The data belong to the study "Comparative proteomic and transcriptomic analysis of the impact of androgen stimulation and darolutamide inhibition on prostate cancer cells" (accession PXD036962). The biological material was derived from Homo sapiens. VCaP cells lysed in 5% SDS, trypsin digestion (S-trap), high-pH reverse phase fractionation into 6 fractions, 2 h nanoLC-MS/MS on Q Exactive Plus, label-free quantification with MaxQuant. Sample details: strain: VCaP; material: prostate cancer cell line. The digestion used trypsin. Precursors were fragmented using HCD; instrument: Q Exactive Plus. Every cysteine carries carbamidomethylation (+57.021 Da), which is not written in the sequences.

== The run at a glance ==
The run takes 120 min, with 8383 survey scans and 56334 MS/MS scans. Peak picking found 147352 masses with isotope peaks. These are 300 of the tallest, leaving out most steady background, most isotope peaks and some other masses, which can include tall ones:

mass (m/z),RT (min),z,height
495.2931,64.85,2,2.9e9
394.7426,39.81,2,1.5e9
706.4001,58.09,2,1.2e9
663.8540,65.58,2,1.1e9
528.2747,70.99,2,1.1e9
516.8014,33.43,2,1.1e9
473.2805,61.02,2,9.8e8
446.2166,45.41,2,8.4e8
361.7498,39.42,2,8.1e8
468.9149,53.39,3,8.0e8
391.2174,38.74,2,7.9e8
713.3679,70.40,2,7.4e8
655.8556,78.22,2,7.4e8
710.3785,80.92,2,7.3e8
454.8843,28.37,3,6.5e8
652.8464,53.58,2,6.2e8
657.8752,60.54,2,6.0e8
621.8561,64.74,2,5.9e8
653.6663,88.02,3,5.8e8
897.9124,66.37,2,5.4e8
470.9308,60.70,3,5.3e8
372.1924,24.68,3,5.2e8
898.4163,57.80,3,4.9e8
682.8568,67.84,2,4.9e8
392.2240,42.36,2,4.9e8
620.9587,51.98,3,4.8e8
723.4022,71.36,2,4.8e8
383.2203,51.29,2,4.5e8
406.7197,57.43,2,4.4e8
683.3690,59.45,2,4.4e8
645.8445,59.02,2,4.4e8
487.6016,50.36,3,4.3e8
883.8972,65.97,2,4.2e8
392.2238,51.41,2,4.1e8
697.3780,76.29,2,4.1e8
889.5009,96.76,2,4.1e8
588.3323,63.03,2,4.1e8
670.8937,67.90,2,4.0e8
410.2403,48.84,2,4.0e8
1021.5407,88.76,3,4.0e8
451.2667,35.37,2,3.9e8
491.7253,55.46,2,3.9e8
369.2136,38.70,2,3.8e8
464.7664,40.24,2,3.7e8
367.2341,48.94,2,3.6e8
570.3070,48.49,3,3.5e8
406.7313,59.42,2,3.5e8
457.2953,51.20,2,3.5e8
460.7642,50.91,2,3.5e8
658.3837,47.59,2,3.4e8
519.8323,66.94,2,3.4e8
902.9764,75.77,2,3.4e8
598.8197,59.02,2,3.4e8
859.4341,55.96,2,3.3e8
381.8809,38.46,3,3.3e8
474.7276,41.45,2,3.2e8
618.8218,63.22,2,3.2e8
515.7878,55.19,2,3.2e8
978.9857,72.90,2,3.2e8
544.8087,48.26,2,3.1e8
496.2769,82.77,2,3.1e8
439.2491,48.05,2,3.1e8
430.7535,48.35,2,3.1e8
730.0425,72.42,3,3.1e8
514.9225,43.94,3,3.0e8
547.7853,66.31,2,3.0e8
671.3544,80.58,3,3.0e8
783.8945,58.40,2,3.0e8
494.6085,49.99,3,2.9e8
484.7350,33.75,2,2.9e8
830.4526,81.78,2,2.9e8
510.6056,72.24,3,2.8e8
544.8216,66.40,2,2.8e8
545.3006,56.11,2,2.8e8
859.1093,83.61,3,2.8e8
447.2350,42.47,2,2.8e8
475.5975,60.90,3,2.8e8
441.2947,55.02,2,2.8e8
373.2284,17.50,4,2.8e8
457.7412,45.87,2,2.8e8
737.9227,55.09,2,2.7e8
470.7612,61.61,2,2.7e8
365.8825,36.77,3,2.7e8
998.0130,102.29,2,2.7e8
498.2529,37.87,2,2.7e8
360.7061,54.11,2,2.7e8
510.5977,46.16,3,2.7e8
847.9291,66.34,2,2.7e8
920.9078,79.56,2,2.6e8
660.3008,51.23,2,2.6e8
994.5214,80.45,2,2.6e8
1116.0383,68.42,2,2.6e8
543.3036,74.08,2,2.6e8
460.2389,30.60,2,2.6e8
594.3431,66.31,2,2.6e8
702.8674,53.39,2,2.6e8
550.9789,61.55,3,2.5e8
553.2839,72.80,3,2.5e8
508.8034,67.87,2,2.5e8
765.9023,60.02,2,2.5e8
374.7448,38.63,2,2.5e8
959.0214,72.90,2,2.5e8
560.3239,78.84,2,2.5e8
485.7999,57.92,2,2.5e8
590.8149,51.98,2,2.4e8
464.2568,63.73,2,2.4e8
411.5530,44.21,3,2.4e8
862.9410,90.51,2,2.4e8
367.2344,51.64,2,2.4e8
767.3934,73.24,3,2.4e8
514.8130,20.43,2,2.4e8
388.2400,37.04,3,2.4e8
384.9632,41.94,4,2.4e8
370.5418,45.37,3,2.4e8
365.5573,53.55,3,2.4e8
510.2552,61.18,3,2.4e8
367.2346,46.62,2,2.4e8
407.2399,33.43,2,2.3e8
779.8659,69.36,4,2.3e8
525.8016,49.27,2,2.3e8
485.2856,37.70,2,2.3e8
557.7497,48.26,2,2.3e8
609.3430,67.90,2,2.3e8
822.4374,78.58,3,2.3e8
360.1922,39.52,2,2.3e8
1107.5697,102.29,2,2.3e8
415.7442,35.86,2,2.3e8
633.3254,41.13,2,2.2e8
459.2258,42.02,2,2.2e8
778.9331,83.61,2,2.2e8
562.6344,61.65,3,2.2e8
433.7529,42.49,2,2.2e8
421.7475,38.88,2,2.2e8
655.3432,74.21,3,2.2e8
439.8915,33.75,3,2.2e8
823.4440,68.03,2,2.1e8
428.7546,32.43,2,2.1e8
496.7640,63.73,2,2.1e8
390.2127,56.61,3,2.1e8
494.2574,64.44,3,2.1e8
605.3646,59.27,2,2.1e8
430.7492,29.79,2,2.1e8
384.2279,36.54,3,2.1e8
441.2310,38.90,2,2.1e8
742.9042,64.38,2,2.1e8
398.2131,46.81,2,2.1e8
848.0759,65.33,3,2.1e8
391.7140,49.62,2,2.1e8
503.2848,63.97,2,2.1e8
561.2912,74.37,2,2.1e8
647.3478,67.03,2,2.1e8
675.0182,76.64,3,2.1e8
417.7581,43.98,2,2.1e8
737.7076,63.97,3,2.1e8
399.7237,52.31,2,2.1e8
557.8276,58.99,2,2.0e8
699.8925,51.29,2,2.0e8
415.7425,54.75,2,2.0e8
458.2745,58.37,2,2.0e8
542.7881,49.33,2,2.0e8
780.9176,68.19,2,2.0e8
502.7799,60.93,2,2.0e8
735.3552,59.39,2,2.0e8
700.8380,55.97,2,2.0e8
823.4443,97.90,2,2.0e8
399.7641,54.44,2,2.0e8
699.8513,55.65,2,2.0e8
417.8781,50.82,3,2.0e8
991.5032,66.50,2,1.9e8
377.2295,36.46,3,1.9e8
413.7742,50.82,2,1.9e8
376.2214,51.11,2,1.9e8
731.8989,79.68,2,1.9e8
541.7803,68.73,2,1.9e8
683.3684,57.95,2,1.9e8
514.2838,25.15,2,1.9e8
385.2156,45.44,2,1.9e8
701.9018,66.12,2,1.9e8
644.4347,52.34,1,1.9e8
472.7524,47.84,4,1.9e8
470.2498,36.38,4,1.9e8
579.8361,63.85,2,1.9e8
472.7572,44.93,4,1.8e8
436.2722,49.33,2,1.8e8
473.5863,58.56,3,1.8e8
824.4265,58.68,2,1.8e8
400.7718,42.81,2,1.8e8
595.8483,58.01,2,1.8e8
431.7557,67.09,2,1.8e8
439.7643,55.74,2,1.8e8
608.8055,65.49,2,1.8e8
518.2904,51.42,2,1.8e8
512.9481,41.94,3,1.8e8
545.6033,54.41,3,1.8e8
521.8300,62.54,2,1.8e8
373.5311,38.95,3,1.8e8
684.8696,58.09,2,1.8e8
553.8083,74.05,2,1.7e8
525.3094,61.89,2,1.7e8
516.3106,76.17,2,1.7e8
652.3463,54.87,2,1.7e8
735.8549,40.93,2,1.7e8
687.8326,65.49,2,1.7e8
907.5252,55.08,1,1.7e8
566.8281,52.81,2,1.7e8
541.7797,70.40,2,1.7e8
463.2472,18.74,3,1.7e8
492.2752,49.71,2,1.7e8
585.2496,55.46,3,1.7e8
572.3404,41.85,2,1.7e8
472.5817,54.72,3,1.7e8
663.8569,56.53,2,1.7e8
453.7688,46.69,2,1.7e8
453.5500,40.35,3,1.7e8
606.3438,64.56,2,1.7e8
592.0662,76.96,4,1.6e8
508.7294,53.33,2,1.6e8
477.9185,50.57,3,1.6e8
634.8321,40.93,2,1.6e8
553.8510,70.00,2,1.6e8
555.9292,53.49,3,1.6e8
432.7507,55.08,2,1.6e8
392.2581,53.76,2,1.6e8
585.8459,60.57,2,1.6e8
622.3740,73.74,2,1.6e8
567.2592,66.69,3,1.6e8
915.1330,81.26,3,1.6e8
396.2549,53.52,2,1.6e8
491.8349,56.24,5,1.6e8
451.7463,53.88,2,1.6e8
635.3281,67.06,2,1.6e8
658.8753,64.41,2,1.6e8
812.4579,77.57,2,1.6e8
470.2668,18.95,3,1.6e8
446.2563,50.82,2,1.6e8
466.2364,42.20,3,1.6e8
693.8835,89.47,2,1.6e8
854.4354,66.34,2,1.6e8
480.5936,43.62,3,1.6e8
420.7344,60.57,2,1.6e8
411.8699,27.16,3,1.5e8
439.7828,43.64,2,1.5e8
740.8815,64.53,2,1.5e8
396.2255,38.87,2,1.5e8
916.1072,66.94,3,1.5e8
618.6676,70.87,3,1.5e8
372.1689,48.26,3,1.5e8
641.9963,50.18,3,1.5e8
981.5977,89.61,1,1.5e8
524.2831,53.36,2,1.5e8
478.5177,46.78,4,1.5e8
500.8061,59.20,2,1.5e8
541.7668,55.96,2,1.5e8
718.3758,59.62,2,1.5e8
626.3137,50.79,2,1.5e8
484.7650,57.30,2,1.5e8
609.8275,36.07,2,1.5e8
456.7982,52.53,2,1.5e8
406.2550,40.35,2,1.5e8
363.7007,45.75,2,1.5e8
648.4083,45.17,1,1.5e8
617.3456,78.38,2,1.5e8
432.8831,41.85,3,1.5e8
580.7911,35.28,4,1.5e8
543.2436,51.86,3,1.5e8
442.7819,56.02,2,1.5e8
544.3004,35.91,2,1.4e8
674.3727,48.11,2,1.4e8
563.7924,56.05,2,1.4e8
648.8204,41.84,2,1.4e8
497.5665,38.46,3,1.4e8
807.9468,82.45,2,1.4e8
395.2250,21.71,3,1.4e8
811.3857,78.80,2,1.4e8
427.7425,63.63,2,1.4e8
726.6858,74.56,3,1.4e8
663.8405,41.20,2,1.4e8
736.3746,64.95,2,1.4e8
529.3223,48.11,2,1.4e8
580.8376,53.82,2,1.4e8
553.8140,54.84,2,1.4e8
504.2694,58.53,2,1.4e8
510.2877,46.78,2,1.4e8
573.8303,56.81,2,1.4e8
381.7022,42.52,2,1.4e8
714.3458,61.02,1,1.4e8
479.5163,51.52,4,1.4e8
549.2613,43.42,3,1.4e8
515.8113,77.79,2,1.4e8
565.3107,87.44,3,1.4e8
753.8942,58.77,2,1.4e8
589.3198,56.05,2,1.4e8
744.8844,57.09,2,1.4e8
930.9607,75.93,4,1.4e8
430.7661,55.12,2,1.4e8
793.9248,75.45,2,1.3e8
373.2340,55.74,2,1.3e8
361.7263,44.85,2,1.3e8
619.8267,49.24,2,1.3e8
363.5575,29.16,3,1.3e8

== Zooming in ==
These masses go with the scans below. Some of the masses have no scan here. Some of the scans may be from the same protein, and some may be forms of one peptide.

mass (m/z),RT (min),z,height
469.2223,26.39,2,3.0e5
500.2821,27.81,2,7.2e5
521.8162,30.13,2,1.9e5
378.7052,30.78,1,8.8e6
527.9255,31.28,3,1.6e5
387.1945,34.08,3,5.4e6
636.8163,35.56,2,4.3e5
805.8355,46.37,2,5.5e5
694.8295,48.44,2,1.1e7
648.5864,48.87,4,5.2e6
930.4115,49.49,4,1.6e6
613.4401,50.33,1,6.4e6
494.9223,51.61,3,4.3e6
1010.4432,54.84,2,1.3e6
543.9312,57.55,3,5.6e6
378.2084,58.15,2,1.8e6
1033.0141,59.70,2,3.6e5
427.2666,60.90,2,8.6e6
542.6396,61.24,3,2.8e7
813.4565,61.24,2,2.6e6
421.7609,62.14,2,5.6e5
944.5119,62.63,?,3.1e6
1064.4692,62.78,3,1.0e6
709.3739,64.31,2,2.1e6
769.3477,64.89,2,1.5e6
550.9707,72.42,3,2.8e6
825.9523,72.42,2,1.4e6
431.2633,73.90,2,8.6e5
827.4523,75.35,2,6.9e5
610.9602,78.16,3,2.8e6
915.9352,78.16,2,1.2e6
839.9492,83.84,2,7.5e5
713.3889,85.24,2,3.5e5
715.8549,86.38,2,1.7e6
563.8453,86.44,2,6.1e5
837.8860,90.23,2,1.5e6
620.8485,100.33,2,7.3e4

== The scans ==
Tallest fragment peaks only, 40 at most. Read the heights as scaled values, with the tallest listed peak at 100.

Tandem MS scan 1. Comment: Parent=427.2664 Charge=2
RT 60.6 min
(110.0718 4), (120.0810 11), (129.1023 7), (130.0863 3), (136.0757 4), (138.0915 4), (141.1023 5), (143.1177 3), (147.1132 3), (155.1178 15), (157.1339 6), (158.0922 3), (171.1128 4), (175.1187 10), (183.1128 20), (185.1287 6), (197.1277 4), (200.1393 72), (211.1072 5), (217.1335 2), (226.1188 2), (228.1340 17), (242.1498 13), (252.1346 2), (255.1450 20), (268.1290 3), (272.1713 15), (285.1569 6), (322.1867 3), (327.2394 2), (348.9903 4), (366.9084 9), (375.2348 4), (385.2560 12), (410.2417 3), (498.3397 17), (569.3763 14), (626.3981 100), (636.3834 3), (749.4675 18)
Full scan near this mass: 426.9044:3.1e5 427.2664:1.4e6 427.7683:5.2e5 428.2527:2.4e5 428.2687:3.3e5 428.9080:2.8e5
Peak assignments: 175.1187 = y1, 272.1713 = y2, 385.2560 = y3, 498.3397 = y4, 569.3763 = y5, 626.3981 = y6, 228.1340 = b2, 285.1569 = b3, 158.0922 = y1-17, 255.1450 = y2-17, 211.1072 = b2-17, 268.1290 = b3-17, 200.1393 = a2, 143.1177 = LG-28 internal, 157.1339 = AL-28 internal, 171.1128 = LG internal, 185.1287 = AL internal, 242.1498 = LGA internal
Best match: NLGALLPR
Confidence in the match: 0.99
Could also be: none found
Source protein: Solute carrier family 45 member 3 (SLC45A3, Q96JT2)

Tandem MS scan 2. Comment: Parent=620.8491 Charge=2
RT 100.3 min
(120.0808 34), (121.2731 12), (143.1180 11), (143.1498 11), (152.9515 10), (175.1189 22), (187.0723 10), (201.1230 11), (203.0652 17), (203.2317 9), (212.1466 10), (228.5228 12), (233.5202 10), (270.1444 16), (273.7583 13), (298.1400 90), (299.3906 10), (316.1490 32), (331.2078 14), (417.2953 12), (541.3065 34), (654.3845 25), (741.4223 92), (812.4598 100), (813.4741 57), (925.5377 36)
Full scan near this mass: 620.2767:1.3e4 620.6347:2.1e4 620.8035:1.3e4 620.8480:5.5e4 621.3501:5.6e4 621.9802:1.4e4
Peak assignments: 175.1189 = y1, 331.2078 = y3, 541.3065 = y5, 654.3845 = y6, 741.4223 = y7, 812.4598 = y8, 925.5377 = y9, 203.0652 = b2, 316.1490 = b3, 813.4741 = b8, 298.1400 = b3-18, 201.1230 = SL internal
Best match: DSLLASLLD[Dehydrated]GVR
Confidence in the match: 0.90
Could also be: none found
Source protein: DnaJ homolog subfamily C member 13 (DNAJC13, O75165)

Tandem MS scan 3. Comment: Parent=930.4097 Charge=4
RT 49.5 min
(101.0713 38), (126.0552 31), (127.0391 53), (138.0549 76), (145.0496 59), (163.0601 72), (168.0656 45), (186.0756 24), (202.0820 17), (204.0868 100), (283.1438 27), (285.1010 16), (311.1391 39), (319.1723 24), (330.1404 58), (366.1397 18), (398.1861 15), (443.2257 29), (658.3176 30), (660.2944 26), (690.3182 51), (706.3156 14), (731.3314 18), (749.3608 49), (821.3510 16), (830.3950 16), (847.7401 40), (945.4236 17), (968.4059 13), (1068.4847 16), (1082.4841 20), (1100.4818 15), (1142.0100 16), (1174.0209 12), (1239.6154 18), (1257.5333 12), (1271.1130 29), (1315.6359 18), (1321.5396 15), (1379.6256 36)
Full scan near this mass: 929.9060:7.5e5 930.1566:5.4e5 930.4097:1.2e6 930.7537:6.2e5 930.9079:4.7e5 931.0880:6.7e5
Peak assignments: no assignments
Best match: no peptide assigned

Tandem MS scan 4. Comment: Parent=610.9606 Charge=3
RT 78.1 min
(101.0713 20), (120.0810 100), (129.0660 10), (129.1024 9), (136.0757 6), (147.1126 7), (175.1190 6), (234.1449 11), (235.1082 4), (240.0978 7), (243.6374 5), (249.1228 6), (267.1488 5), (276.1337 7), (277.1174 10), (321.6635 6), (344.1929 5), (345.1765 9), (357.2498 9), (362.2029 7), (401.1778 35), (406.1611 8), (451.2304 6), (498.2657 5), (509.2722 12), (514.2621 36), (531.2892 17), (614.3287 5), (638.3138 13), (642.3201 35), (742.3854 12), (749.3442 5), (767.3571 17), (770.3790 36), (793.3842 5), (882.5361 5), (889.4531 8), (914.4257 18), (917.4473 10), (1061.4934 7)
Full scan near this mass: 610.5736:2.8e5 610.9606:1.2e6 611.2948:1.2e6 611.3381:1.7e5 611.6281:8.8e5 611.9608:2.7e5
Peak assignments: 147.1126 = y1, 234.1449 = y2, 362.2029 = y3, 509.2722 = y4, 638.3138 = y5, 767.3571 = y6, 914.4257 = y7, 1061.4934 = y8, 401.1778 = b3, 514.2621 = b4, 642.3201 = b5, 321.6635 = b5(2+), 770.3790 = b6, 917.4473 = b7, 129.1024 = y1-18, 344.1929 = y3-18, 345.1765 = y3-17, 749.3442 = y6-18, 249.1228 = b4-17(2+), 614.3287 = a5, 742.3854 = a6, 889.4531 = a7, 276.1337 = QF internal, 277.1174 = FE internal, 406.1611 = FEE internal, 101.0713 = immonium Q, 120.0810 = immonium F
Best match: REDIQQFFEEFQSK
Confidence in the match: 0.99
Could also be: none found
Source protein: Putative E3 ubiquitin-protein ligase UBR7 (UBR7, Q8N806)

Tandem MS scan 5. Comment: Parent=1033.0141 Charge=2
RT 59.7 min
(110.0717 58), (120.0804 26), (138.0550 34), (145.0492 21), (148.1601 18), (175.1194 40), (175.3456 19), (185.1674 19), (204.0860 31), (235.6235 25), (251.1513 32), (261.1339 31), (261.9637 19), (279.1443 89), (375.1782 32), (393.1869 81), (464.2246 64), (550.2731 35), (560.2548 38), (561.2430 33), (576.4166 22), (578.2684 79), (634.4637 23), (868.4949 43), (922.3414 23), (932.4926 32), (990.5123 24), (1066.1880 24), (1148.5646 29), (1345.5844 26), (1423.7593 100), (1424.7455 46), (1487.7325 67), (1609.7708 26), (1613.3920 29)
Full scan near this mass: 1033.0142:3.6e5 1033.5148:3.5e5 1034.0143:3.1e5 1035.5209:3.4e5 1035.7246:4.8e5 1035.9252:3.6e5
Peak assignments: 175.1194 = y1, 932.4926 = y8, 1148.5646 = y10, 1487.7325 = y13, 279.1443 = b2, 393.1869 = b3, 464.2246 = b4, 578.2684 = b5, 868.4949 = y8-64, 261.1339 = b2-18, 375.1782 = b3-18, 560.2548 = b5-18, 561.2430 = b5-17, 251.1513 = a2, 550.2731 = a5, 110.0717 = immonium H
Best match: [Formyl]-IHNANPELTDGQIQAM[Oxidation]LR
Confidence in the match: 0.40
Could also be: something else (0.60)
Source protein: Acetyl-CoA carboxylase 1 (ACACA, Q13085), if the peptide is right

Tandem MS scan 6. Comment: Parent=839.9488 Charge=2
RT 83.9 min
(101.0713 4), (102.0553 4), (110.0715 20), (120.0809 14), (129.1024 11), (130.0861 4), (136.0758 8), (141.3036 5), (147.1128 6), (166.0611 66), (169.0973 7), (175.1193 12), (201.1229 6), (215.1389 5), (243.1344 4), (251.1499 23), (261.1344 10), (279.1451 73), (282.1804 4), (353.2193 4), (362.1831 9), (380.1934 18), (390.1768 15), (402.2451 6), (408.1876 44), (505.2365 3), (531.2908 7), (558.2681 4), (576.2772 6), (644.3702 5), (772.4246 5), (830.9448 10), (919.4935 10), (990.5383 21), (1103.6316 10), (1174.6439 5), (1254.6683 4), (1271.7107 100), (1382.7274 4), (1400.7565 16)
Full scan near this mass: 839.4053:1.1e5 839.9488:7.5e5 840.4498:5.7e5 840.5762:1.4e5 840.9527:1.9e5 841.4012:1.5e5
Peak assignments: 175.1193 = y1, 402.2451 = y3, 531.2908 = y4, 644.3702 = y5, 772.4246 = y6, 919.4935 = y7, 990.5383 = y8, 1103.6316 = y9, 1174.6439 = y10, 1271.7107 = y11, 1400.7565 = y12, 166.0611 = b1, 279.1451 = b2, 408.1876 = b3, 505.2365 = b4, 576.2772 = b5, 1254.6683 = y11-17, 1382.7274 = y12-18, 261.1344 = b2-18, 390.1768 = b3-18, 558.2681 = b5-18, 251.1499 = a2, 380.1934 = a3, 830.9448 = parent-18(2+), 169.0973 = PA internal, 215.1389 = LE-28 internal, 243.1344 = LE internal, 282.1804 = PAL internal, 353.2193 = PALA internal, 101.0713 = immonium Q, 102.0553 = immonium E, 110.0715 = immonium H, 120.0809 = immonium F
Best match: [Formyl]-HLEPALAFQLELNR
Confidence in the match: 0.90
Could also be: none found
Source protein: Acetyl-CoA carboxylase 1 (ACACA, Q13085) (or a close relative)

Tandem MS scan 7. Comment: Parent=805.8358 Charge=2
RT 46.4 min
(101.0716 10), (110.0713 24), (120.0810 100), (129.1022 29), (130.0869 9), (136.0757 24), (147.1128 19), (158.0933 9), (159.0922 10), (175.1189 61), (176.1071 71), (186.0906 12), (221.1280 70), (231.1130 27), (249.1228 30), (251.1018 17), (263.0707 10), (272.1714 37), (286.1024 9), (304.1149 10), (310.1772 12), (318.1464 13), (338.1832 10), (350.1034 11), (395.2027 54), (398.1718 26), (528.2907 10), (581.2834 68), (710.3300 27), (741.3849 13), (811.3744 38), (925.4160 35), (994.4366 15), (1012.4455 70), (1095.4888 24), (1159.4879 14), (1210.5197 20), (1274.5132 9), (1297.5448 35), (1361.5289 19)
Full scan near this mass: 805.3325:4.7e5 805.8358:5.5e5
Peak assignments: 175.1189 = y1, 338.1832 = y2, 395.2027 = y3, 581.2834 = y4, 710.3300 = y5, 811.3744 = y6, 925.4160 = y7, 1012.4455 = y8, 1159.4879 = y9, 1274.5132 = y10, 1361.5289 = y11, 249.1228 = b2, 158.0933 = y1-17, 994.4366 = y8-18, 1095.4888 = y9-64, 1210.5197 = y10-64, 1297.5448 = y11-64, 231.1130 = b2-18, 318.1464 = b3-18, 221.1280 = a2, 263.0707 = DM[Oxidation] internal, 286.1024 = TSD-18 internal, 304.1149 = TSD internal, 350.1034 = SDM[Oxidation] internal, 120.0810 = immonium F, 136.0757 = immonium Y, 159.0922 = immonium W
Best match: FTSDM[Oxidation]SNTEWGYR as its M+1 isotope
Confidence in the match: 0.99
Could also be: none found
Source protein: Zinc finger ZZ-type and EF-hand domain-containing protein 1 (ZZEF1, O43149)

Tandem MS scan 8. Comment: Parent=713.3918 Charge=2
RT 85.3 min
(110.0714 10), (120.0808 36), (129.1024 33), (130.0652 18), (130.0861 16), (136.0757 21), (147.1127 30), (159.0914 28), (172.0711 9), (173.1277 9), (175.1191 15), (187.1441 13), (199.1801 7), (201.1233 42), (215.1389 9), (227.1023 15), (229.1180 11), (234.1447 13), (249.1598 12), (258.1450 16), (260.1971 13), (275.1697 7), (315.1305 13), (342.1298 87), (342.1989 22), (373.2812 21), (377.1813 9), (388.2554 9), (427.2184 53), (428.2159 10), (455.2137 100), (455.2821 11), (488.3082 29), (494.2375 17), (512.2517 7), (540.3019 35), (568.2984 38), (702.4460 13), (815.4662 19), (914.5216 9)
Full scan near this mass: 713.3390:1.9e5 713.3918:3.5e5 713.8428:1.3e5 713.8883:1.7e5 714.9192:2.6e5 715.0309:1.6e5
Peak assignments: 147.1127 = y1, 275.1697 = y2, 388.2554 = y3, 815.4662 = y7, 914.5216 = y8, 512.2517 = b4, 129.1024 = y1-18, 130.0861 = y1-17, 258.1450 = y2-17, 494.2375 = b4-18, 159.0914 = immonium W
Best match: [Gln->pyro-Glu]-QIWTVNEALIQK
Confidence in the match: 0.90
Could also be: none found
Source protein: Probable E3 ubiquitin-protein ligase HERC4 (HERC4, Q5GLZ8)

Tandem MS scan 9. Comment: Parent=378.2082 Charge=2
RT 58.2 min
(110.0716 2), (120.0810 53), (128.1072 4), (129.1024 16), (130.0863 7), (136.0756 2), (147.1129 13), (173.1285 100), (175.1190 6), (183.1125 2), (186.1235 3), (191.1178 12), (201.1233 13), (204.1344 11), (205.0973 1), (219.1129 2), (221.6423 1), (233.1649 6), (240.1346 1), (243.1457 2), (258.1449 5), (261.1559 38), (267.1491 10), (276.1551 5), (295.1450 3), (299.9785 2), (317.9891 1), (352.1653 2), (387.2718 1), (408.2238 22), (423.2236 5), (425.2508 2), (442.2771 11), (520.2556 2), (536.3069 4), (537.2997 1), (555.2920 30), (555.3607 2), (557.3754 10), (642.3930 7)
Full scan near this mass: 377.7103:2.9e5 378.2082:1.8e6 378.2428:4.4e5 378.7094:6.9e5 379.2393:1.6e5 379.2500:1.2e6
Peak assignments: 147.1129 = y1, 204.1344 = y2, 261.1559 = y3, 408.2238 = y4, 555.2920 = y5, 201.1233 = b2, 129.1024 = y1-18, 130.0863 = y1-17, 186.1235 = y2-18, 243.1457 = y3-18, 183.1125 = b2-18, 173.1285 = a2, 205.0973 = FG internal, 267.1491 = FF-28 internal, 295.1450 = FF internal, 352.1653 = FFG internal, 120.0810 = immonium F
Best match: SLFFGGK
Confidence in the match: 0.99
Could also be: none found
Source protein: tRNA endonuclease ANKZF1 (ANKZF1, Q9H8Y5)

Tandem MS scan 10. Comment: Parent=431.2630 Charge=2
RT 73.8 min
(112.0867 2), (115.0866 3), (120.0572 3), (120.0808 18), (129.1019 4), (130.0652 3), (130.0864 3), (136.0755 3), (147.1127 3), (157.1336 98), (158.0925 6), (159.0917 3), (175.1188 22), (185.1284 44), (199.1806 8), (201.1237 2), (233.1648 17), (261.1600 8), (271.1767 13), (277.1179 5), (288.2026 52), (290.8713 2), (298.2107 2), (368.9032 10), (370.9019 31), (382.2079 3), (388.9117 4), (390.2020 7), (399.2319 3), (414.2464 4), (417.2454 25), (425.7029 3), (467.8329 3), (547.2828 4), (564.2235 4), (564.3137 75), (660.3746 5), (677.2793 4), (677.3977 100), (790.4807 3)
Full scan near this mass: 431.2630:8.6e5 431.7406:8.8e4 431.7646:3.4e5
Peak assignments: 175.1188 = y1, 288.2026 = y2, 417.2454 = y3, 564.3137 = y4, 677.3977 = y5, 790.4807 = y6, 185.1284 = b2, 298.2107 = b3, 158.0925 = y1-17, 271.1767 = y2-17, 399.2319 = y3-18, 547.2828 = y4-17, 660.3746 = y5-17, 157.1336 = a2, 233.1648 = LF-28 internal, 261.1600 = LF internal, 277.1179 = FE internal, 390.2020 = LFE internal, 112.0867 = immonium R-17, 120.0808 = immonium F
Best match: ALLFELR
Confidence in the match: 0.99
Could also be: none found
Source protein: AP-5 complex subunit mu-1 (AP5M1, Q9H0R1)

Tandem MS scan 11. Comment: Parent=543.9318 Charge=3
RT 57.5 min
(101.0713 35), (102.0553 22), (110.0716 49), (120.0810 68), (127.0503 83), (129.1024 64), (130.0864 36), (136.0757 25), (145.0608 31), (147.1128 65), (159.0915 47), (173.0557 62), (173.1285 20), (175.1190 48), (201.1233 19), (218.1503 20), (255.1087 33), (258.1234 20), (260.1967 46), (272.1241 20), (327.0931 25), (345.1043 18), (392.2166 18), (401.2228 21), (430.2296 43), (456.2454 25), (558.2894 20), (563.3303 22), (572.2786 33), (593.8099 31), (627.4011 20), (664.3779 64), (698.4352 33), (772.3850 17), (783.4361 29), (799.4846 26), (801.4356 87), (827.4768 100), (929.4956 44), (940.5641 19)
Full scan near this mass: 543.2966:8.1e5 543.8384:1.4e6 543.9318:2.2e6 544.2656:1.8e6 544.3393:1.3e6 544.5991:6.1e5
Peak assignments: 175.1190 = y1, 563.3303 = y4, 664.3779 = y5, 801.4356 = y6, 401.2228 = y6(2+), 929.4956 = y7, 558.2894 = y8(2+), 593.8099 = y9(2+), 173.0557 = b2, 345.1043 = b4, 392.2166 = y6-18(2+), 456.2454 = y7-18(2+), 327.0931 = b4-18, 145.0608 = a2, 258.1234 = AW internal, 272.1241 = GDV internal, 101.0713 = immonium Q, 110.0716 = immonium H, 120.0810 = immonium F, 159.0915 = immonium W
Best match: GDGDVAWQHTQLFR
Confidence in the match: 0.99
Could also be: none found
Source protein: Peptide-N(4)-(N-acetyl-beta-glucosaminyl)asparagine amidase (NGLY1, Q96IV0)

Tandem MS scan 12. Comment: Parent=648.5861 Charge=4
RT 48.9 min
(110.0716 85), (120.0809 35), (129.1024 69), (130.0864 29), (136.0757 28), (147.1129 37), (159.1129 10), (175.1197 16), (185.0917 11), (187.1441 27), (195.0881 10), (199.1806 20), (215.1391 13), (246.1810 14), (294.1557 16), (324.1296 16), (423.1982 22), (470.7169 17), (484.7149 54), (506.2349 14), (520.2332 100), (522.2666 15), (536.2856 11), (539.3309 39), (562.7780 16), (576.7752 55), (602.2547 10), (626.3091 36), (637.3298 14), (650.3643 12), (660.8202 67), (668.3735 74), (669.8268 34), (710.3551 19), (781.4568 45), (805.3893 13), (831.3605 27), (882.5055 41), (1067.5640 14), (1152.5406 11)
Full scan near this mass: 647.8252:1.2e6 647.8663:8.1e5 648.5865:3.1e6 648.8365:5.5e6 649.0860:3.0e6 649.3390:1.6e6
Peak assignments: 147.1129 = y1, 246.1810 = y2, 539.3309 = y5, 668.3735 = y6, 781.4568 = y7, 882.5055 = y8, 602.2547 = b5, 831.3605 = b8, 484.7149 = b9(2+), 520.2332 = b10(2+), 1152.5406 = b11, 576.7752 = b11(2+), 626.3091 = b12(2+), 669.8268 = b13(2+), 129.1024 = y1-18, 130.0864 = y1-17, 650.3643 = y6-18, 660.8202 = b13-18(2+), 710.3551 = b14-18(2+), 187.1441 = TI-28 internal, 195.0881 = GH internal, 215.1391 = TI internal, 294.1557 = GHV internal, 324.1296 = EGH internal, 423.1982 = EGHV internal, 110.0716 = immonium H, 120.0809 = immonium F
Best match: FSTHESAAHAIVSVNGTTIEGHVVK
Confidence in the match: 0.99
Could also be: none found
Source protein: Nucleolysin TIAR (TIAL1, Q01085)

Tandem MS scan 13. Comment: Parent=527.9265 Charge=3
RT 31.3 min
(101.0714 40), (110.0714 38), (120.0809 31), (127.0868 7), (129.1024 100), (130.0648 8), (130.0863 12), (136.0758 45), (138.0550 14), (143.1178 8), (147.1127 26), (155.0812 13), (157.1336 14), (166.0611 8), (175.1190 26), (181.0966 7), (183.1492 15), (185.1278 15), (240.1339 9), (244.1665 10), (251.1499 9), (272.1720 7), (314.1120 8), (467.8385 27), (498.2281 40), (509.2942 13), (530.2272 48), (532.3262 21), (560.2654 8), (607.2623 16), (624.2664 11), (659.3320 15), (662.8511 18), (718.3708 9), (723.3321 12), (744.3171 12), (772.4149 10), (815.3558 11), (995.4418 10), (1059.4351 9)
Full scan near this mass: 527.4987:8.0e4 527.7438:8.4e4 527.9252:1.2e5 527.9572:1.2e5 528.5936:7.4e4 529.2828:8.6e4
Peak assignments: 175.1190 = y1, 607.2623 = y5, 744.3171 = y6, 815.3558 = y7, 1059.4351 = y9, 530.2272 = y9(2+), 185.1278 = b2, 995.4418 = y9-64, 498.2281 = y9-64(2+), 157.1336 = a2, 101.0714 = immonium Q, 110.0714 = immonium H
Best match: LAQPLPM[Oxidation]AHCANSR
Confidence in the match: 0.90
Could also be: none found
Source protein: E3 ubiquitin-protein transferase MAEA (MAEA, Q7L5Y9)

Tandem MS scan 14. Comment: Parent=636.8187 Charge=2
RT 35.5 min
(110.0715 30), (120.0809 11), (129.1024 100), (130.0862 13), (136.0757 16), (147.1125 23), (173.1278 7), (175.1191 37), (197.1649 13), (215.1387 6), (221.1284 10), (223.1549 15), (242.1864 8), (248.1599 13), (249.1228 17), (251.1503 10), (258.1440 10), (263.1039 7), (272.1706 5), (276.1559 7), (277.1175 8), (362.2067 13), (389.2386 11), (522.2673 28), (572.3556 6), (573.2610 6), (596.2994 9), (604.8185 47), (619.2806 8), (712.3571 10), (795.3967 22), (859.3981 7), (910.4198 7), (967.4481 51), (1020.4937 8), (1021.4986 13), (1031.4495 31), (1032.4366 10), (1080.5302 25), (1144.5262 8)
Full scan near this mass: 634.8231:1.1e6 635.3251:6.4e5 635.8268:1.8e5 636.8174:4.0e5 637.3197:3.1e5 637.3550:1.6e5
Peak assignments: 175.1191 = y1, 712.3571 = y6, 859.3981 = y7, 1031.4495 = y9, 1144.5262 = y10, 242.1864 = b2, 795.3967 = y7-64, 967.4481 = y9-64, 1080.5302 = y10-64, 604.8185 = parent-64(2+), 136.0757 = immonium Y
Best match: KLGDM[Oxidation]SSYSIR
Confidence in the match: 0.99
Could also be: none found
Source protein: Isoform 4 of Tumor protein D54 (TPD52L2, O43399-4)

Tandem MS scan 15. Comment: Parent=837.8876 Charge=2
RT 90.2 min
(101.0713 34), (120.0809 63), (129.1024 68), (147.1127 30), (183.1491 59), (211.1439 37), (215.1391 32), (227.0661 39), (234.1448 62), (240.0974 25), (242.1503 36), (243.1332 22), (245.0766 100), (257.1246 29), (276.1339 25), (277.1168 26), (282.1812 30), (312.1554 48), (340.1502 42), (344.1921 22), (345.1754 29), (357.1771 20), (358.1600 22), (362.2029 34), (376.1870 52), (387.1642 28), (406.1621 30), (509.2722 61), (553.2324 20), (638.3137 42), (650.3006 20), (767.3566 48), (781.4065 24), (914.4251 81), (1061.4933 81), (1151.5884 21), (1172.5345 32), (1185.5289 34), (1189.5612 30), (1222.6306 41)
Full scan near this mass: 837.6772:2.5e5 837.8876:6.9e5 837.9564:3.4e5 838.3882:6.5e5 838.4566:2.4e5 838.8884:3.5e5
Compared with scan 4, the neutral mass is about 156.10 Da lighter. Shared peaks include scan 4's y1, y2, y3, y4, y5, y6, y7 and y8. Moved by the same mass: scan 4's b3 to 245.0766 (b2 here), b4 to 358.1600 (b3 here).
Peak assignments: 147.1127 = y1, 234.1448 = y2, 362.2029 = y3, 509.2722 = y4, 638.3137 = y5, 767.3566 = y6, 914.4251 = y7, 1061.4933 = y8, 1189.5612 = y9, 245.0766 = b2, 358.1600 = b3, 129.1024 = y1-18, 344.1921 = y3-18, 345.1754 = y3-17, 1172.5345 = y9-17, 650.3006 = y10-18(2+), 227.0661 = b2-18, 340.1502 = b3-18, 242.1503 = IQ internal, 257.1246 = QQ internal, 276.1339 = QF internal, 277.1168 = FE internal, 357.1771 = DIQ internal, 406.1621 = FEE internal, 553.2324 = FFEE internal, 101.0713 = immonium Q, 120.0809 = immonium F
Best match: EDIQQFFEEFQSK
Confidence in the match: 0.99
Could also be: none found
Source protein: Putative E3 ubiquitin-protein ligase UBR7 (UBR7, Q8N806)

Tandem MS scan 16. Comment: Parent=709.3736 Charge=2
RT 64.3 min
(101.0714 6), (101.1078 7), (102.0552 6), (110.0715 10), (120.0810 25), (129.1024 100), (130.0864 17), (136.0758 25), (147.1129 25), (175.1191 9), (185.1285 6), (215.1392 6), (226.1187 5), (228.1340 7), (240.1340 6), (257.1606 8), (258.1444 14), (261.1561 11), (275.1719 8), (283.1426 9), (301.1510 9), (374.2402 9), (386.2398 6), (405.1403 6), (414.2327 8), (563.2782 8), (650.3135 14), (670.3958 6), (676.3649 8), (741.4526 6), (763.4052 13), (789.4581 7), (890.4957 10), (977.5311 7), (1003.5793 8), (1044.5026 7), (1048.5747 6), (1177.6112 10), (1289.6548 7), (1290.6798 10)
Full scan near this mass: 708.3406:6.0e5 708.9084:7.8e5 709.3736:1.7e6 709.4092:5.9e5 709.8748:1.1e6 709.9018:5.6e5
Peak assignments: 147.1129 = y1, 275.1719 = y2, 374.2402 = y3, 1044.5026 = b8, 129.1024 = y1-18, 130.0864 = y1-17, 257.1606 = y2-18, 258.1444 = y2-17, 101.1078 = a1, 101.0714 = immonium Q, 102.0552 = immonium E, 120.0810 = immonium F, 136.0758 = immonium Y
Best match: KTDYFFLEVQK
Confidence in the match: 0.90
Could also be: none found
Source protein: Zinc finger ZZ-type and EF-hand domain-containing protein 1 (ZZEF1, O43149)
Probable co-eluting peptide: KGDILTLLNSTNK (2+, m/z 708.91): 261.1561 = y2, 301.1510 = b3, 414.2327 = b4, 563.2782 = y5, 676.3649 = y6, 741.4526 = b7, 890.4957 = y8, 1003.5793 = y9

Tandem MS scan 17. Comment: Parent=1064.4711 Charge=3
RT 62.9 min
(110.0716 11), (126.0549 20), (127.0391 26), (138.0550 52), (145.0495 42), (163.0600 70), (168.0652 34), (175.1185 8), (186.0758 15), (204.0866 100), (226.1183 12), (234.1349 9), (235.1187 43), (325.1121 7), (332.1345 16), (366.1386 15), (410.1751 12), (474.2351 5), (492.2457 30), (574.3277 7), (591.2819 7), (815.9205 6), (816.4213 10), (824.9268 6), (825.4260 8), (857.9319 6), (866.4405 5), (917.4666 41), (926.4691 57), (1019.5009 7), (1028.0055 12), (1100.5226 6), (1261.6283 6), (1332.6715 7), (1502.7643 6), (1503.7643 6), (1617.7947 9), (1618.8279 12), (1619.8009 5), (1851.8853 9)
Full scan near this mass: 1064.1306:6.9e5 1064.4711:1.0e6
Peak assignments: 175.1185 = y1, 574.3277 = y5, 235.1187 = b2, 591.2819 = b6, 332.1345 = b3-18, 138.0550 = ox HexNAc fragment, 168.0652 = ox HexNAc-2H2O, 186.0758 = ox HexNAc-H2O, 204.0866 = ox HexNAc, 366.1386 = ox HexHexNAc, 824.9268 = Y0(2+), 926.4691 = Y1(2+), 1028.0055 = Y2(2+), 110.0716 = immonium H, 825.4260 = Y0(2+) isotope
Best match: HPDAVAWAN[Glycan:HexNAc2Hex7]LTNAIR as its M+2 isotope
Confidence in the match: 0.90
Could also be: none found
Source protein: Putative phospholipase B-like 2 (PLBD2, Q8NHP8)

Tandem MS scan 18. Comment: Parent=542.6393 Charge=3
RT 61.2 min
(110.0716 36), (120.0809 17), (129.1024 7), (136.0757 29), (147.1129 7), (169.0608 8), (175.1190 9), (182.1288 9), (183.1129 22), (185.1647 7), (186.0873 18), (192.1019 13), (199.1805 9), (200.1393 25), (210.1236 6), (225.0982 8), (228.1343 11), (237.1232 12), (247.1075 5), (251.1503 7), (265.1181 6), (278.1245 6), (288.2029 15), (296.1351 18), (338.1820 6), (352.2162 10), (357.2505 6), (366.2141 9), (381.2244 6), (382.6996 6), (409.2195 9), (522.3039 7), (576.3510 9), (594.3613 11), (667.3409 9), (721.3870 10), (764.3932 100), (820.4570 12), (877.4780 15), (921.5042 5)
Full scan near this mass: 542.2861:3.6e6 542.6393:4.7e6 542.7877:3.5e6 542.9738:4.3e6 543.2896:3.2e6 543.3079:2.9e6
Peak assignments: 175.1190 = y1, 288.2029 = y2, 667.3409 = y5, 764.3932 = y6, 382.6996 = y6(2+), 877.4780 = y7, 228.1343 = b2, 210.1236 = b2-18, 594.3613 = b6-18, 366.2141 = b7-18(2+), 200.1393 = a2, 225.0982 = SH internal, 251.1503 = HL internal, 278.1245 = ASH-18 internal, 296.1351 = ASH internal, 338.1820 = SHL internal, 409.2195 = IASH internal, 110.0716 = immonium H, 136.0757 = immonium Y
Best match: QVLIASHLPSYELR
Confidence in the match: 0.90
Could also be: none found
Source protein: Acetyl-CoA carboxylase 1 (ACACA, Q13085)

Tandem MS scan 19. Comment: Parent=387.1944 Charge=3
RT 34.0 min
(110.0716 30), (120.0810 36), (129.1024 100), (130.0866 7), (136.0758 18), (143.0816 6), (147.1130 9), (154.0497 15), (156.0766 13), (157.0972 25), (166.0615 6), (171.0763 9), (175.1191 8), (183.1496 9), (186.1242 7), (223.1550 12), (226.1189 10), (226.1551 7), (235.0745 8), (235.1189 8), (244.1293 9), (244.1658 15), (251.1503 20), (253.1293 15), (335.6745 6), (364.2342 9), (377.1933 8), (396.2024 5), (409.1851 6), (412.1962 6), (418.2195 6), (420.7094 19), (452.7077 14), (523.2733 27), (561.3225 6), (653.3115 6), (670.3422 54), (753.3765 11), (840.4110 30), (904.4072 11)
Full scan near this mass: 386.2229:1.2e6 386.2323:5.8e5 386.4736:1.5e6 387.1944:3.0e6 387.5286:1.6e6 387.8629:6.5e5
Peak assignments: 156.0766 = y1, 253.1293 = y2, 523.2733 = y4, 670.3422 = y5, 335.6745 = y5(2+), 904.4072 = y7, 452.7077 = y7(2+), 157.0972 = b2, 235.1189 = y2-18, 653.3115 = y5-17, 753.3765 = y6-64, 840.4110 = y7-64, 420.7094 = y7-64(2+), 129.1024 = a2, 226.1189 = GVS-18 internal, 235.0745 = SM[Oxidation] internal, 244.1293 = GVS internal, 418.2195 = FNR internal, 110.0716 = immonium H, 120.0810 = immonium F
Best match: VGVSM[Oxidation]FNRPH
Confidence in the match: 0.99
Could also be: none found
Source protein: Transmembrane protein 14C (TMEM14C, Q9P0S9)

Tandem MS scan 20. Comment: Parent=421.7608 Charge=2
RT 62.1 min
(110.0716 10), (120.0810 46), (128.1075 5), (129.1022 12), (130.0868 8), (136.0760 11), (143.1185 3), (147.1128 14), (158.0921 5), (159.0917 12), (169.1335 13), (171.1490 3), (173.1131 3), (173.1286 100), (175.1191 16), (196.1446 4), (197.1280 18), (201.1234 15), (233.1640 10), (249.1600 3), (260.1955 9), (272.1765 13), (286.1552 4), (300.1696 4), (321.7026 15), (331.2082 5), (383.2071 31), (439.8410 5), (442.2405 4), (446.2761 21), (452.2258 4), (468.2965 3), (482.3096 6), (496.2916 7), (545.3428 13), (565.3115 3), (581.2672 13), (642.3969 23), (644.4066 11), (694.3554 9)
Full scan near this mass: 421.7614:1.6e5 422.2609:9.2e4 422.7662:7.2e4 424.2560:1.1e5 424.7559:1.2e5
Peak assignments: 147.1128 = y1, 260.1955 = y2, 446.2761 = y3, 545.3428 = y4, 642.3969 = y5, 321.7026 = y5(2+), 201.1234 = b2, 129.1022 = y1-18, 130.0868 = y1-17, 565.3115 = b5-18, 173.1286 = a2, 169.1335 = PV-28 internal, 197.1280 = PV internal, 272.1765 = WI-28 internal, 286.1552 = VW internal, 300.1696 = WI internal, 383.2071 = PVW internal, 496.2916 = IPVW internal, 159.0917 = immonium W
Best match: SIPVWIK
Confidence in the match: 0.85
Could also be: something else (0.15)
Source protein: Lamina-associated polypeptide 2, isoforms beta/gamma (TMPO, P42167)

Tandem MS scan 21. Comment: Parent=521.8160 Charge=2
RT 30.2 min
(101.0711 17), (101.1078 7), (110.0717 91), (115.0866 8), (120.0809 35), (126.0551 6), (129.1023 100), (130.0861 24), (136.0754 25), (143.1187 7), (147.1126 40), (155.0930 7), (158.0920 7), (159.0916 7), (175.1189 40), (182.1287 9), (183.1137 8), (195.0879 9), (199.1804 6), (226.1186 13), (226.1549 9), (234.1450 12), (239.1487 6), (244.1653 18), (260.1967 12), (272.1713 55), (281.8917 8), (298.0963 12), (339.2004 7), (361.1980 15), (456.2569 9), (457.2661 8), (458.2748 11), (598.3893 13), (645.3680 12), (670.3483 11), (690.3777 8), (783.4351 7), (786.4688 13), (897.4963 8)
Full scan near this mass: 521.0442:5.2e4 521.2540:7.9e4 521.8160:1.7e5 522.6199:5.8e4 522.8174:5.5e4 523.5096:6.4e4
Peak assignments: 147.1126 = y1, 260.1967 = y2, 598.3893 = y5, 786.4688 = y7, 670.3483 = b6, 783.4351 = b7, 129.1023 = y1-18, 130.0861 = y1-17, 897.4963 = y8-17, 239.1487 = b2-18, 101.1078 = a1, 101.0711 = immonium Q
Best match: KQTSPQLLK
Confidence in the match: 0.99
Could also be: none found
Source protein: Probable E3 ubiquitin-protein ligase HERC4 (HERC4, Q5GLZ8)

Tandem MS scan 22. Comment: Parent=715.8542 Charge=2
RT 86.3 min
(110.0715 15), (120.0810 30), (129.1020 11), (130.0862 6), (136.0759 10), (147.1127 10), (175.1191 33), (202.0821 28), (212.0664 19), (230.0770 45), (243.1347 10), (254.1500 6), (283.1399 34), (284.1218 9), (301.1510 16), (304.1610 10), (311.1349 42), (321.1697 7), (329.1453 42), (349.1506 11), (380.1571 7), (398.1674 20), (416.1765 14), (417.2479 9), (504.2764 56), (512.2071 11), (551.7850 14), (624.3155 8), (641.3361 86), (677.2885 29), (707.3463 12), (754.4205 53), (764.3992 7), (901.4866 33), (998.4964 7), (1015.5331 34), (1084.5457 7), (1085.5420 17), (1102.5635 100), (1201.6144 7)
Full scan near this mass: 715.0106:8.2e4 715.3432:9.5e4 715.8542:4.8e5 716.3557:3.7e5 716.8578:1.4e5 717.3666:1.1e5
Peak assignments: 175.1191 = y1, 304.1610 = y2, 417.2479 = y3, 504.2764 = y4, 641.3361 = y5, 754.4205 = y6, 901.4866 = y7, 1015.5331 = y8, 1102.5635 = y9, 551.7850 = y9(2+), 230.0770 = b2, 329.1453 = b3, 416.1765 = b4, 677.2885 = b6, 624.3155 = y5-17, 998.4964 = y8-17, 1084.5457 = y9-18, 1085.5420 = y9-17, 212.0664 = b2-18, 311.1349 = b3-18, 398.1674 = b4-18, 512.2071 = b5-18, 202.0821 = a2, 301.1510 = a3, 707.3463 = parent-17(2+), 243.1347 = LE internal, 349.1506 = SNF internal, 110.0715 = immonium H, 120.0810 = immonium F
Best match: [Formyl]-NSVSNFLHSLER
Confidence in the match: 0.90
Could also be: none found
Source protein: Acetyl-CoA carboxylase 1 (ACACA, Q13085)

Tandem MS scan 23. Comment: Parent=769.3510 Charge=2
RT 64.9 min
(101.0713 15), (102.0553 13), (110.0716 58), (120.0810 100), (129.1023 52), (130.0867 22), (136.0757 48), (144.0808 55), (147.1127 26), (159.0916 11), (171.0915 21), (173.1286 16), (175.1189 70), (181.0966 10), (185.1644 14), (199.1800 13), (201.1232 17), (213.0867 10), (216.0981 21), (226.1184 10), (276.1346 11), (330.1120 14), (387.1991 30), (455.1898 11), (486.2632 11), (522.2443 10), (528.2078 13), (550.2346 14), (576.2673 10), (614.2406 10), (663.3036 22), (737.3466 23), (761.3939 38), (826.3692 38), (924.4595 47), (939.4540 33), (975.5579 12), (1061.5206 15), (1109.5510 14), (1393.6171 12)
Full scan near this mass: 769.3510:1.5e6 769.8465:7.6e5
Peak assignments: 175.1189 = y1, 387.1991 = y3, 486.2632 = y4, 761.3939 = y6, 924.4595 = y7, 1061.5206 = y8, 330.1120 = b3, 614.2406 = b5, 737.3466 = parent-64(2+), 213.0867 = PD internal, 276.1346 = FQ internal, 101.0713 = immonium Q, 110.0716 = immonium H, 120.0810 = immonium F, 136.0757 = immonium Y
Best match: [Gln->pyro-Glu]-QAM[Oxidation]FHYFQVPDR
Confidence in the match: 0.99
Could also be: none found
Source protein: N-acetyl-D-glucosamine kinase (NAGK, Q9UJ70)

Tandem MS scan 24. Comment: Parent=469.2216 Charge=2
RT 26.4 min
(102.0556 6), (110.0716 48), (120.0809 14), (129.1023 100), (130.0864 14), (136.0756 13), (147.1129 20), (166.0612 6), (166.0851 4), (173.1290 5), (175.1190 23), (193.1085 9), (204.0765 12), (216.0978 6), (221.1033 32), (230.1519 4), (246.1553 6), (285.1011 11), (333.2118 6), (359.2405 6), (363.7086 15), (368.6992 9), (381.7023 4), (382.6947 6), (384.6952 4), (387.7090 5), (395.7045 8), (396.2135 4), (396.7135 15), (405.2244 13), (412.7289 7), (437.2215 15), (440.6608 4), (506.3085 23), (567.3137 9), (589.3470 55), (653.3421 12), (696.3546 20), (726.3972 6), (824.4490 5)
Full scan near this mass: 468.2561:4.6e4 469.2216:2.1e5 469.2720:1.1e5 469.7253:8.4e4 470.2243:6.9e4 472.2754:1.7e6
Peak assignments: 175.1190 = y1, 246.1553 = y2, 359.2405 = y3, 506.3085 = y4, 653.3421 = y5, 395.7045 = y6(2+), 285.1011 = b2, 589.3470 = y5-64, 221.1033 = b2-64, 437.2215 = parent-64(2+), 110.0716 = immonium H, 120.0809 = immonium F
Best match: M[Oxidation]HM[Oxidation]FIAR
Confidence in the match: 0.99
Could also be: none found
Source protein: Zinc finger ZZ-type and EF-hand domain-containing protein 1 (ZZEF1, O43149)
Probable co-eluting peptide: LKEAYSVK (2+, m/z 469.27): 147.1129 = y1, 333.2118 = y3, 567.3137 = y5, 696.3546 = y6, 824.4490 = y7

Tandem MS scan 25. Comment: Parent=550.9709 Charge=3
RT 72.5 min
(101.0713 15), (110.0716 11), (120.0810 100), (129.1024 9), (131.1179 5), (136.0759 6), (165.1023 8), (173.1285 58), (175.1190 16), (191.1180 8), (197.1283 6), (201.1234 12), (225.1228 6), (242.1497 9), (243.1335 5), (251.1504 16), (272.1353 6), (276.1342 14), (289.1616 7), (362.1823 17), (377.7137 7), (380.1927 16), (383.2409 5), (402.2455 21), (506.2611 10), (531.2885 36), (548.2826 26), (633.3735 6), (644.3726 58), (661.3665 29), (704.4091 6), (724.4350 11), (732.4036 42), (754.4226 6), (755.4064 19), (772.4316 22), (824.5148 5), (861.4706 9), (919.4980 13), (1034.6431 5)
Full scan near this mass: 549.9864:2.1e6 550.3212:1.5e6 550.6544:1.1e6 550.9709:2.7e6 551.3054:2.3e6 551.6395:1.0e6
Against scan 6, this peptide measures about 27.99 Da lighter. Recurring here: scan 6's y1, y3, y4, y5, y6 and y7. Shifted by that mass: that scan's b2 to 251.1504, b3 to 380.1927, b5 to 548.2826.
Peak assignments: 175.1190 = y1, 289.1616 = y2, 402.2455 = y3, 531.2885 = y4, 644.3726 = y5, 772.4316 = y6, 919.4980 = y7, 251.1504 = b2, 380.1927 = b3, 548.2826 = b5, 661.3665 = b6, 732.4036 = b7, 272.1353 = y2-17, 754.4226 = y6-18, 755.4064 = y6-17, 377.7137 = y6-18(2+), 362.1823 = b3-18, 633.3735 = a6, 704.4091 = a7, 225.1228 = LE-18 internal, 242.1497 = QL internal, 243.1335 = LE internal, 276.1342 = FQ internal, 101.0713 = immonium Q, 110.0716 = immonium H, 120.0810 = immonium F
Best match: HLEPALAFQLELNR
Confidence in the match: 0.99
Could also be: none found
Source protein: Acetyl-CoA carboxylase 1 (ACACA, Q13085) (or a close relative)

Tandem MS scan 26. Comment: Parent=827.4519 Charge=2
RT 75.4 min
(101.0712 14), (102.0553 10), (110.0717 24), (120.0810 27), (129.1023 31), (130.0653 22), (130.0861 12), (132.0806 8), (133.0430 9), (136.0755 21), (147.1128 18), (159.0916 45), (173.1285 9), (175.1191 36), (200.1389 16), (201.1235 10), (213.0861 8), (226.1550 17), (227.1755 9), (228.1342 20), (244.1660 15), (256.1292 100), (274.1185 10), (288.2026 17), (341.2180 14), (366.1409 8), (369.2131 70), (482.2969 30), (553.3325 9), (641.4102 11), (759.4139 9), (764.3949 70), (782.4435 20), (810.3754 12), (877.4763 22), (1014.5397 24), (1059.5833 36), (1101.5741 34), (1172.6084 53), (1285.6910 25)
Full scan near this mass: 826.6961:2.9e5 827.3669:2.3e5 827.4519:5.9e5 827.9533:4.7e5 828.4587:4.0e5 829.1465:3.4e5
Against scan 18, the neutral mass is about 27.99 Da heavier. Shared peaks include that scan's y1, y2, y6 and y7. Moved by the same mass: scan 18's b2 to 256.1292.
Peak assignments: 175.1191 = y1, 288.2026 = y2, 764.3949 = y6, 877.4763 = y7, 1014.5397 = y8, 1101.5741 = y9, 1172.6084 = y10, 1285.6910 = y11, 256.1292 = b2, 369.2131 = b3, 482.2969 = b4, 553.3325 = b5, 759.4139 = b7-18, 228.1342 = a2, 341.2180 = a3, 227.1755 = LI internal, 101.0712 = immonium Q, 102.0553 = immonium E, 110.0717 = immonium H, 136.0755 = immonium Y
Best match: [Formyl]-QVLIASHLPSYELR
Confidence in the match: 0.90
Could also be: none found
Source protein: Acetyl-CoA carboxylase 1 (ACACA, Q13085)

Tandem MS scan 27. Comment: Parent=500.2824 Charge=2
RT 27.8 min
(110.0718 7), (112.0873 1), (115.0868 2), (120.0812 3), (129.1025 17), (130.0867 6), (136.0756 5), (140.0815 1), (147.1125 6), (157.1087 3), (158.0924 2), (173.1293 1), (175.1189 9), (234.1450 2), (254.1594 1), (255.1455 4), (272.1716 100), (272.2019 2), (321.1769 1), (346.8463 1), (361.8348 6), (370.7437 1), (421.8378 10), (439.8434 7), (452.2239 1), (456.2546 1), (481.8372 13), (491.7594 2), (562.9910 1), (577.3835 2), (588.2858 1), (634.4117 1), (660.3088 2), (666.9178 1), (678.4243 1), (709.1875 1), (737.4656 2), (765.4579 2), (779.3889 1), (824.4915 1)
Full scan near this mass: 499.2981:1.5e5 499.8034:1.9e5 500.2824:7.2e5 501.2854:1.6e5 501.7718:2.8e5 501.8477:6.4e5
Peak assignments: no assignments
Best match: unassigned

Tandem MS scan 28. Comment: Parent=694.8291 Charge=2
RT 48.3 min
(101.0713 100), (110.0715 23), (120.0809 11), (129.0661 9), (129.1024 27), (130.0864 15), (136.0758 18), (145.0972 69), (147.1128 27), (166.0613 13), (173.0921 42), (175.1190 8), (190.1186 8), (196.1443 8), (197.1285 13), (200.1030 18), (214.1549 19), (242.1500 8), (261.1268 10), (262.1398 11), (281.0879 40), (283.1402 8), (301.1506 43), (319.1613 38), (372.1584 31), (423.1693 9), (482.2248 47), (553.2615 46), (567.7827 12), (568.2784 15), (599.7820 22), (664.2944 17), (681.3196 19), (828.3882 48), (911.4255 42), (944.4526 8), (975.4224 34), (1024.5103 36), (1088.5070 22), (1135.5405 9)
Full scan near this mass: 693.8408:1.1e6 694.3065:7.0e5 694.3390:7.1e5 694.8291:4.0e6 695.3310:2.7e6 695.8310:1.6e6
Peak assignments: 147.1128 = y1, 262.1398 = y2, 319.1613 = y3, 482.2248 = y4, 553.2615 = y5, 681.3196 = y6, 828.3882 = y7, 975.4224 = y8, 1088.5070 = y9, 173.0921 = b2, 301.1506 = b3, 129.1024 = y1-18, 130.0864 = y1-17, 664.2944 = y6-17, 911.4255 = y8-64, 1024.5103 = y9-64, 599.7820 = y10-18(2+), 283.1402 = b3-18, 145.0972 = a2, 200.1030 = AQ internal, 214.1549 = QI-28 internal, 242.1500 = QI internal, 261.1268 = IM[Oxidation] internal, 423.1693 = M[Oxidation]FQ internal, 101.0713 = immonium Q, 120.0809 = immonium F, 136.0758 = immonium Y
Best match: TAQIM[Oxidation]FQAYGDK
Confidence in the match: 0.99
Could also be: none found
Source protein: Acetyl-CoA carboxylase 1 (ACACA, Q13085)

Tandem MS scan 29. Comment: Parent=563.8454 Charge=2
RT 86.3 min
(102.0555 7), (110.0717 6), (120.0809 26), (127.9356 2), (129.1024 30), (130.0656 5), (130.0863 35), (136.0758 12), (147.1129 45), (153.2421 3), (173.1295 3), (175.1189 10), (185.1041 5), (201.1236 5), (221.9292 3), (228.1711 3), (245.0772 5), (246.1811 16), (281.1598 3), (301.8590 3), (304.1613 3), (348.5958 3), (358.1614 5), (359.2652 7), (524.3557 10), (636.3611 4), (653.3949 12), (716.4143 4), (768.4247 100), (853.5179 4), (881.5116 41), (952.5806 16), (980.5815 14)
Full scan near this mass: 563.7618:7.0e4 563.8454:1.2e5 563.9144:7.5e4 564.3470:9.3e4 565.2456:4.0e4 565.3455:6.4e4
Peak assignments: 147.1129 = y1, 246.1811 = y2, 359.2652 = y3, 716.4143 = y6, 185.1041 = b1, 524.3557 = b4, 653.3949 = b5, 768.4247 = b6, 881.5116 = b7, 980.5815 = b8, 129.1024 = y1-18, 130.0863 = y1-17, 228.1711 = y2-18, 281.1598 = b2-17, 853.5179 = a7, 952.5806 = a8, 245.0772 = ED internal, 358.1614 = LED internal, 102.0555 = immonium E
Best match: [Formyl]-RLLLEDLVK
Confidence in the match: 0.85
Could also be: something else (0.15)
Source protein: Acetyl-CoA carboxylase 1 (ACACA, Q13085)

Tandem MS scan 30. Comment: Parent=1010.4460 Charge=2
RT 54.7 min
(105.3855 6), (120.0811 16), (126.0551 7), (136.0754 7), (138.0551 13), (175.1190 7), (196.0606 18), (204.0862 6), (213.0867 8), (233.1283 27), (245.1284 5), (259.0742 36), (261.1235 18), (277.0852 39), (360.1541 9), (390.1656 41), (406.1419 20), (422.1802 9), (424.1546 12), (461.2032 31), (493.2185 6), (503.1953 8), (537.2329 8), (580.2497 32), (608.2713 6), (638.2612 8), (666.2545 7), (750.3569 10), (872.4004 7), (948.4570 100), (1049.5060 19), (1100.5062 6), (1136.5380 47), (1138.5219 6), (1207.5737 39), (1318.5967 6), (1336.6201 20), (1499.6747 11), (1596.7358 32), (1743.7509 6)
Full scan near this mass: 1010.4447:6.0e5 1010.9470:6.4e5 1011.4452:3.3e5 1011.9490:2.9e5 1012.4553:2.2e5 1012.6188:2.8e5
Peak assignments: 175.1190 = y1, 422.1802 = y3, 493.2185 = y4, 580.2497 = y5, 750.3569 = y7, 948.4570 = y9, 1049.5060 = y10, 1136.5380 = y11, 1207.5737 = y12, 1336.6201 = y13, 1499.6747 = y14, 1596.7358 = y15, 872.4004 = y16(2+), 277.0852 = b2, 424.1546 = b3, 1318.5967 = y13-18, 213.0867 = b2-64, 259.0742 = b2-18, 360.1541 = b3-64, 406.1419 = b3-18, 503.1953 = b4-18, 666.2545 = b5-18, 233.1283 = PY-28 internal, 245.1284 = FP internal, 261.1235 = PY internal, 390.1656 = PYE internal, 461.2032 = PYEA internal, 537.2329 = FPYE internal, 120.0811 = immonium F, 136.0754 = immonium Y
Best match: EM[Oxidation]FPYEASTPTGISASCR
Confidence in the match: 0.99
Could also be: none found
Source protein: Lamina-associated polypeptide 2, isoforms beta/gamma (TMPO, P42167)

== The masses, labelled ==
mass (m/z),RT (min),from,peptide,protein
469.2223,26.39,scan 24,M[Oxidation]HM[Oxidation]FIAR,ZZEF1
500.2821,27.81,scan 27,not assigned,-
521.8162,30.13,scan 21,KQTSPQLLK,HERC4
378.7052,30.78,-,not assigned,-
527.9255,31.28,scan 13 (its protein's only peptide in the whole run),LAQPLPM[Oxidation]AHCANSR,MAEA (rests on one peptide)
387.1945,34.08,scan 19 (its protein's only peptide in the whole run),VGVSM[Oxidation]FNRPH,TMEM14C (rests on one peptide)
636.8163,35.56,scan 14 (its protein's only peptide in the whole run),KLGDM[Oxidation]SSYSIR,TPD52L2 (rests on one peptide)
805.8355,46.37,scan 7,FTSDM[Oxidation]SNTEWGYR as its M+1 isotope,ZZEF1
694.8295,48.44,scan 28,TAQIM[Oxidation]FQAYGDK,ACACA
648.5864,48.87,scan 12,FSTHESAAHAIVSVNGTTIEGHVVK,TIAL1
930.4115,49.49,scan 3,not assigned,-
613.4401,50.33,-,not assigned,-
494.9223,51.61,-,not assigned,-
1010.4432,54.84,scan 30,EM[Oxidation]FPYEASTPTGISASCR,TMPO
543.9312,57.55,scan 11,GDGDVAWQHTQLFR,NGLY1
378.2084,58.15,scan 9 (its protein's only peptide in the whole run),SLFFGGK,ANKZF1 (rests on one peptide)
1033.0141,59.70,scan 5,[Formyl]-IHNANPELTDGQIQAM[Oxidation]LR (only a guess),"ACACA, if the peptide is right"
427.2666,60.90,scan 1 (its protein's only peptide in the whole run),NLGALLPR,SLC45A3 (rests on one peptide)
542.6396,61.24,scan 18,QVLIASHLPSYELR,ACACA
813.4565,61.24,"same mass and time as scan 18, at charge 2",QVLIASHLPSYELR,ACACA
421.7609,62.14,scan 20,SIPVWIK,TMPO
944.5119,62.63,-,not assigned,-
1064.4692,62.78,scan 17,HPDAVAWAN[Glycan:HexNAc2Hex7]LTNAIR as its M+2 isotope,PLBD2
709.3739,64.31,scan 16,KTDYFFLEVQK,ZZEF1
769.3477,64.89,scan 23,[Gln->pyro-Glu]-QAM[Oxidation]FHYFQVPDR,NAGK
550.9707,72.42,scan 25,HLEPALAFQLELNR,ACACA (or a close relative)
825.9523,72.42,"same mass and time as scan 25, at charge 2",HLEPALAFQLELNR,ACACA (or a close relative)
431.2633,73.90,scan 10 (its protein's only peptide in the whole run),ALLFELR,AP5M1 (rests on one peptide)
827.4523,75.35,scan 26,[Formyl]-QVLIASHLPSYELR,ACACA
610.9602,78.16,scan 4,REDIQQFFEEFQSK,UBR7
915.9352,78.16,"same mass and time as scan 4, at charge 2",REDIQQFFEEFQSK,UBR7
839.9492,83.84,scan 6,[Formyl]-HLEPALAFQLELNR,ACACA (or a close relative)
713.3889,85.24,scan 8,[Gln->pyro-Glu]-QIWTVNEALIQK,HERC4
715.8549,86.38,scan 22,[Formyl]-NSVSNFLHSLER,ACACA
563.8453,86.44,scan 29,[Formyl]-RLLLEDLVK,ACACA
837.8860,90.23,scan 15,EDIQQFFEEFQSK,UBR7
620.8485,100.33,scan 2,DSLLASLLD[Dehydrated]GVR,DNAJC13

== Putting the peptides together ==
- Scans 4 and 15: 2 peptides of Putative E3 ubiquitin-protein ligase UBR7 (UBR7, Q8N806). These scans cover residues 399-412 of its 425 residues.
- Scans 6, 18, 22, 25, 26, 28 and 29: 5 peptides of Acetyl-CoA carboxylase 1 (ACACA, Q13085). These scans cover residues 646-657, 1083-1096, 1372-1385, 1553-1564 and 2221-2229 of its 2346 residues. 1 of the peptides could also come from a close relative. Scan 5 may belong here too.
- Scans 7, 16 and 24: 3 peptides of Zinc finger ZZ-type and EF-hand domain-containing protein 1 (ZZEF1, O43149). These scans cover residues 1766-1772, 2491-2501 and 2779-2791 of its 2961 residues.
- Scans 8 and 21: 2 peptides of Probable E3 ubiquitin-protein ligase HERC4 (HERC4, Q5GLZ8). These scans cover residues 177-185 and 398-409 of its 1057 residues.
- Scans 20 and 30: 2 peptides of Lamina-associated polypeptide 2, isoforms beta/gamma (TMPO, P42167). These scans cover residues 347-364 and 410-416 of its 454 residues.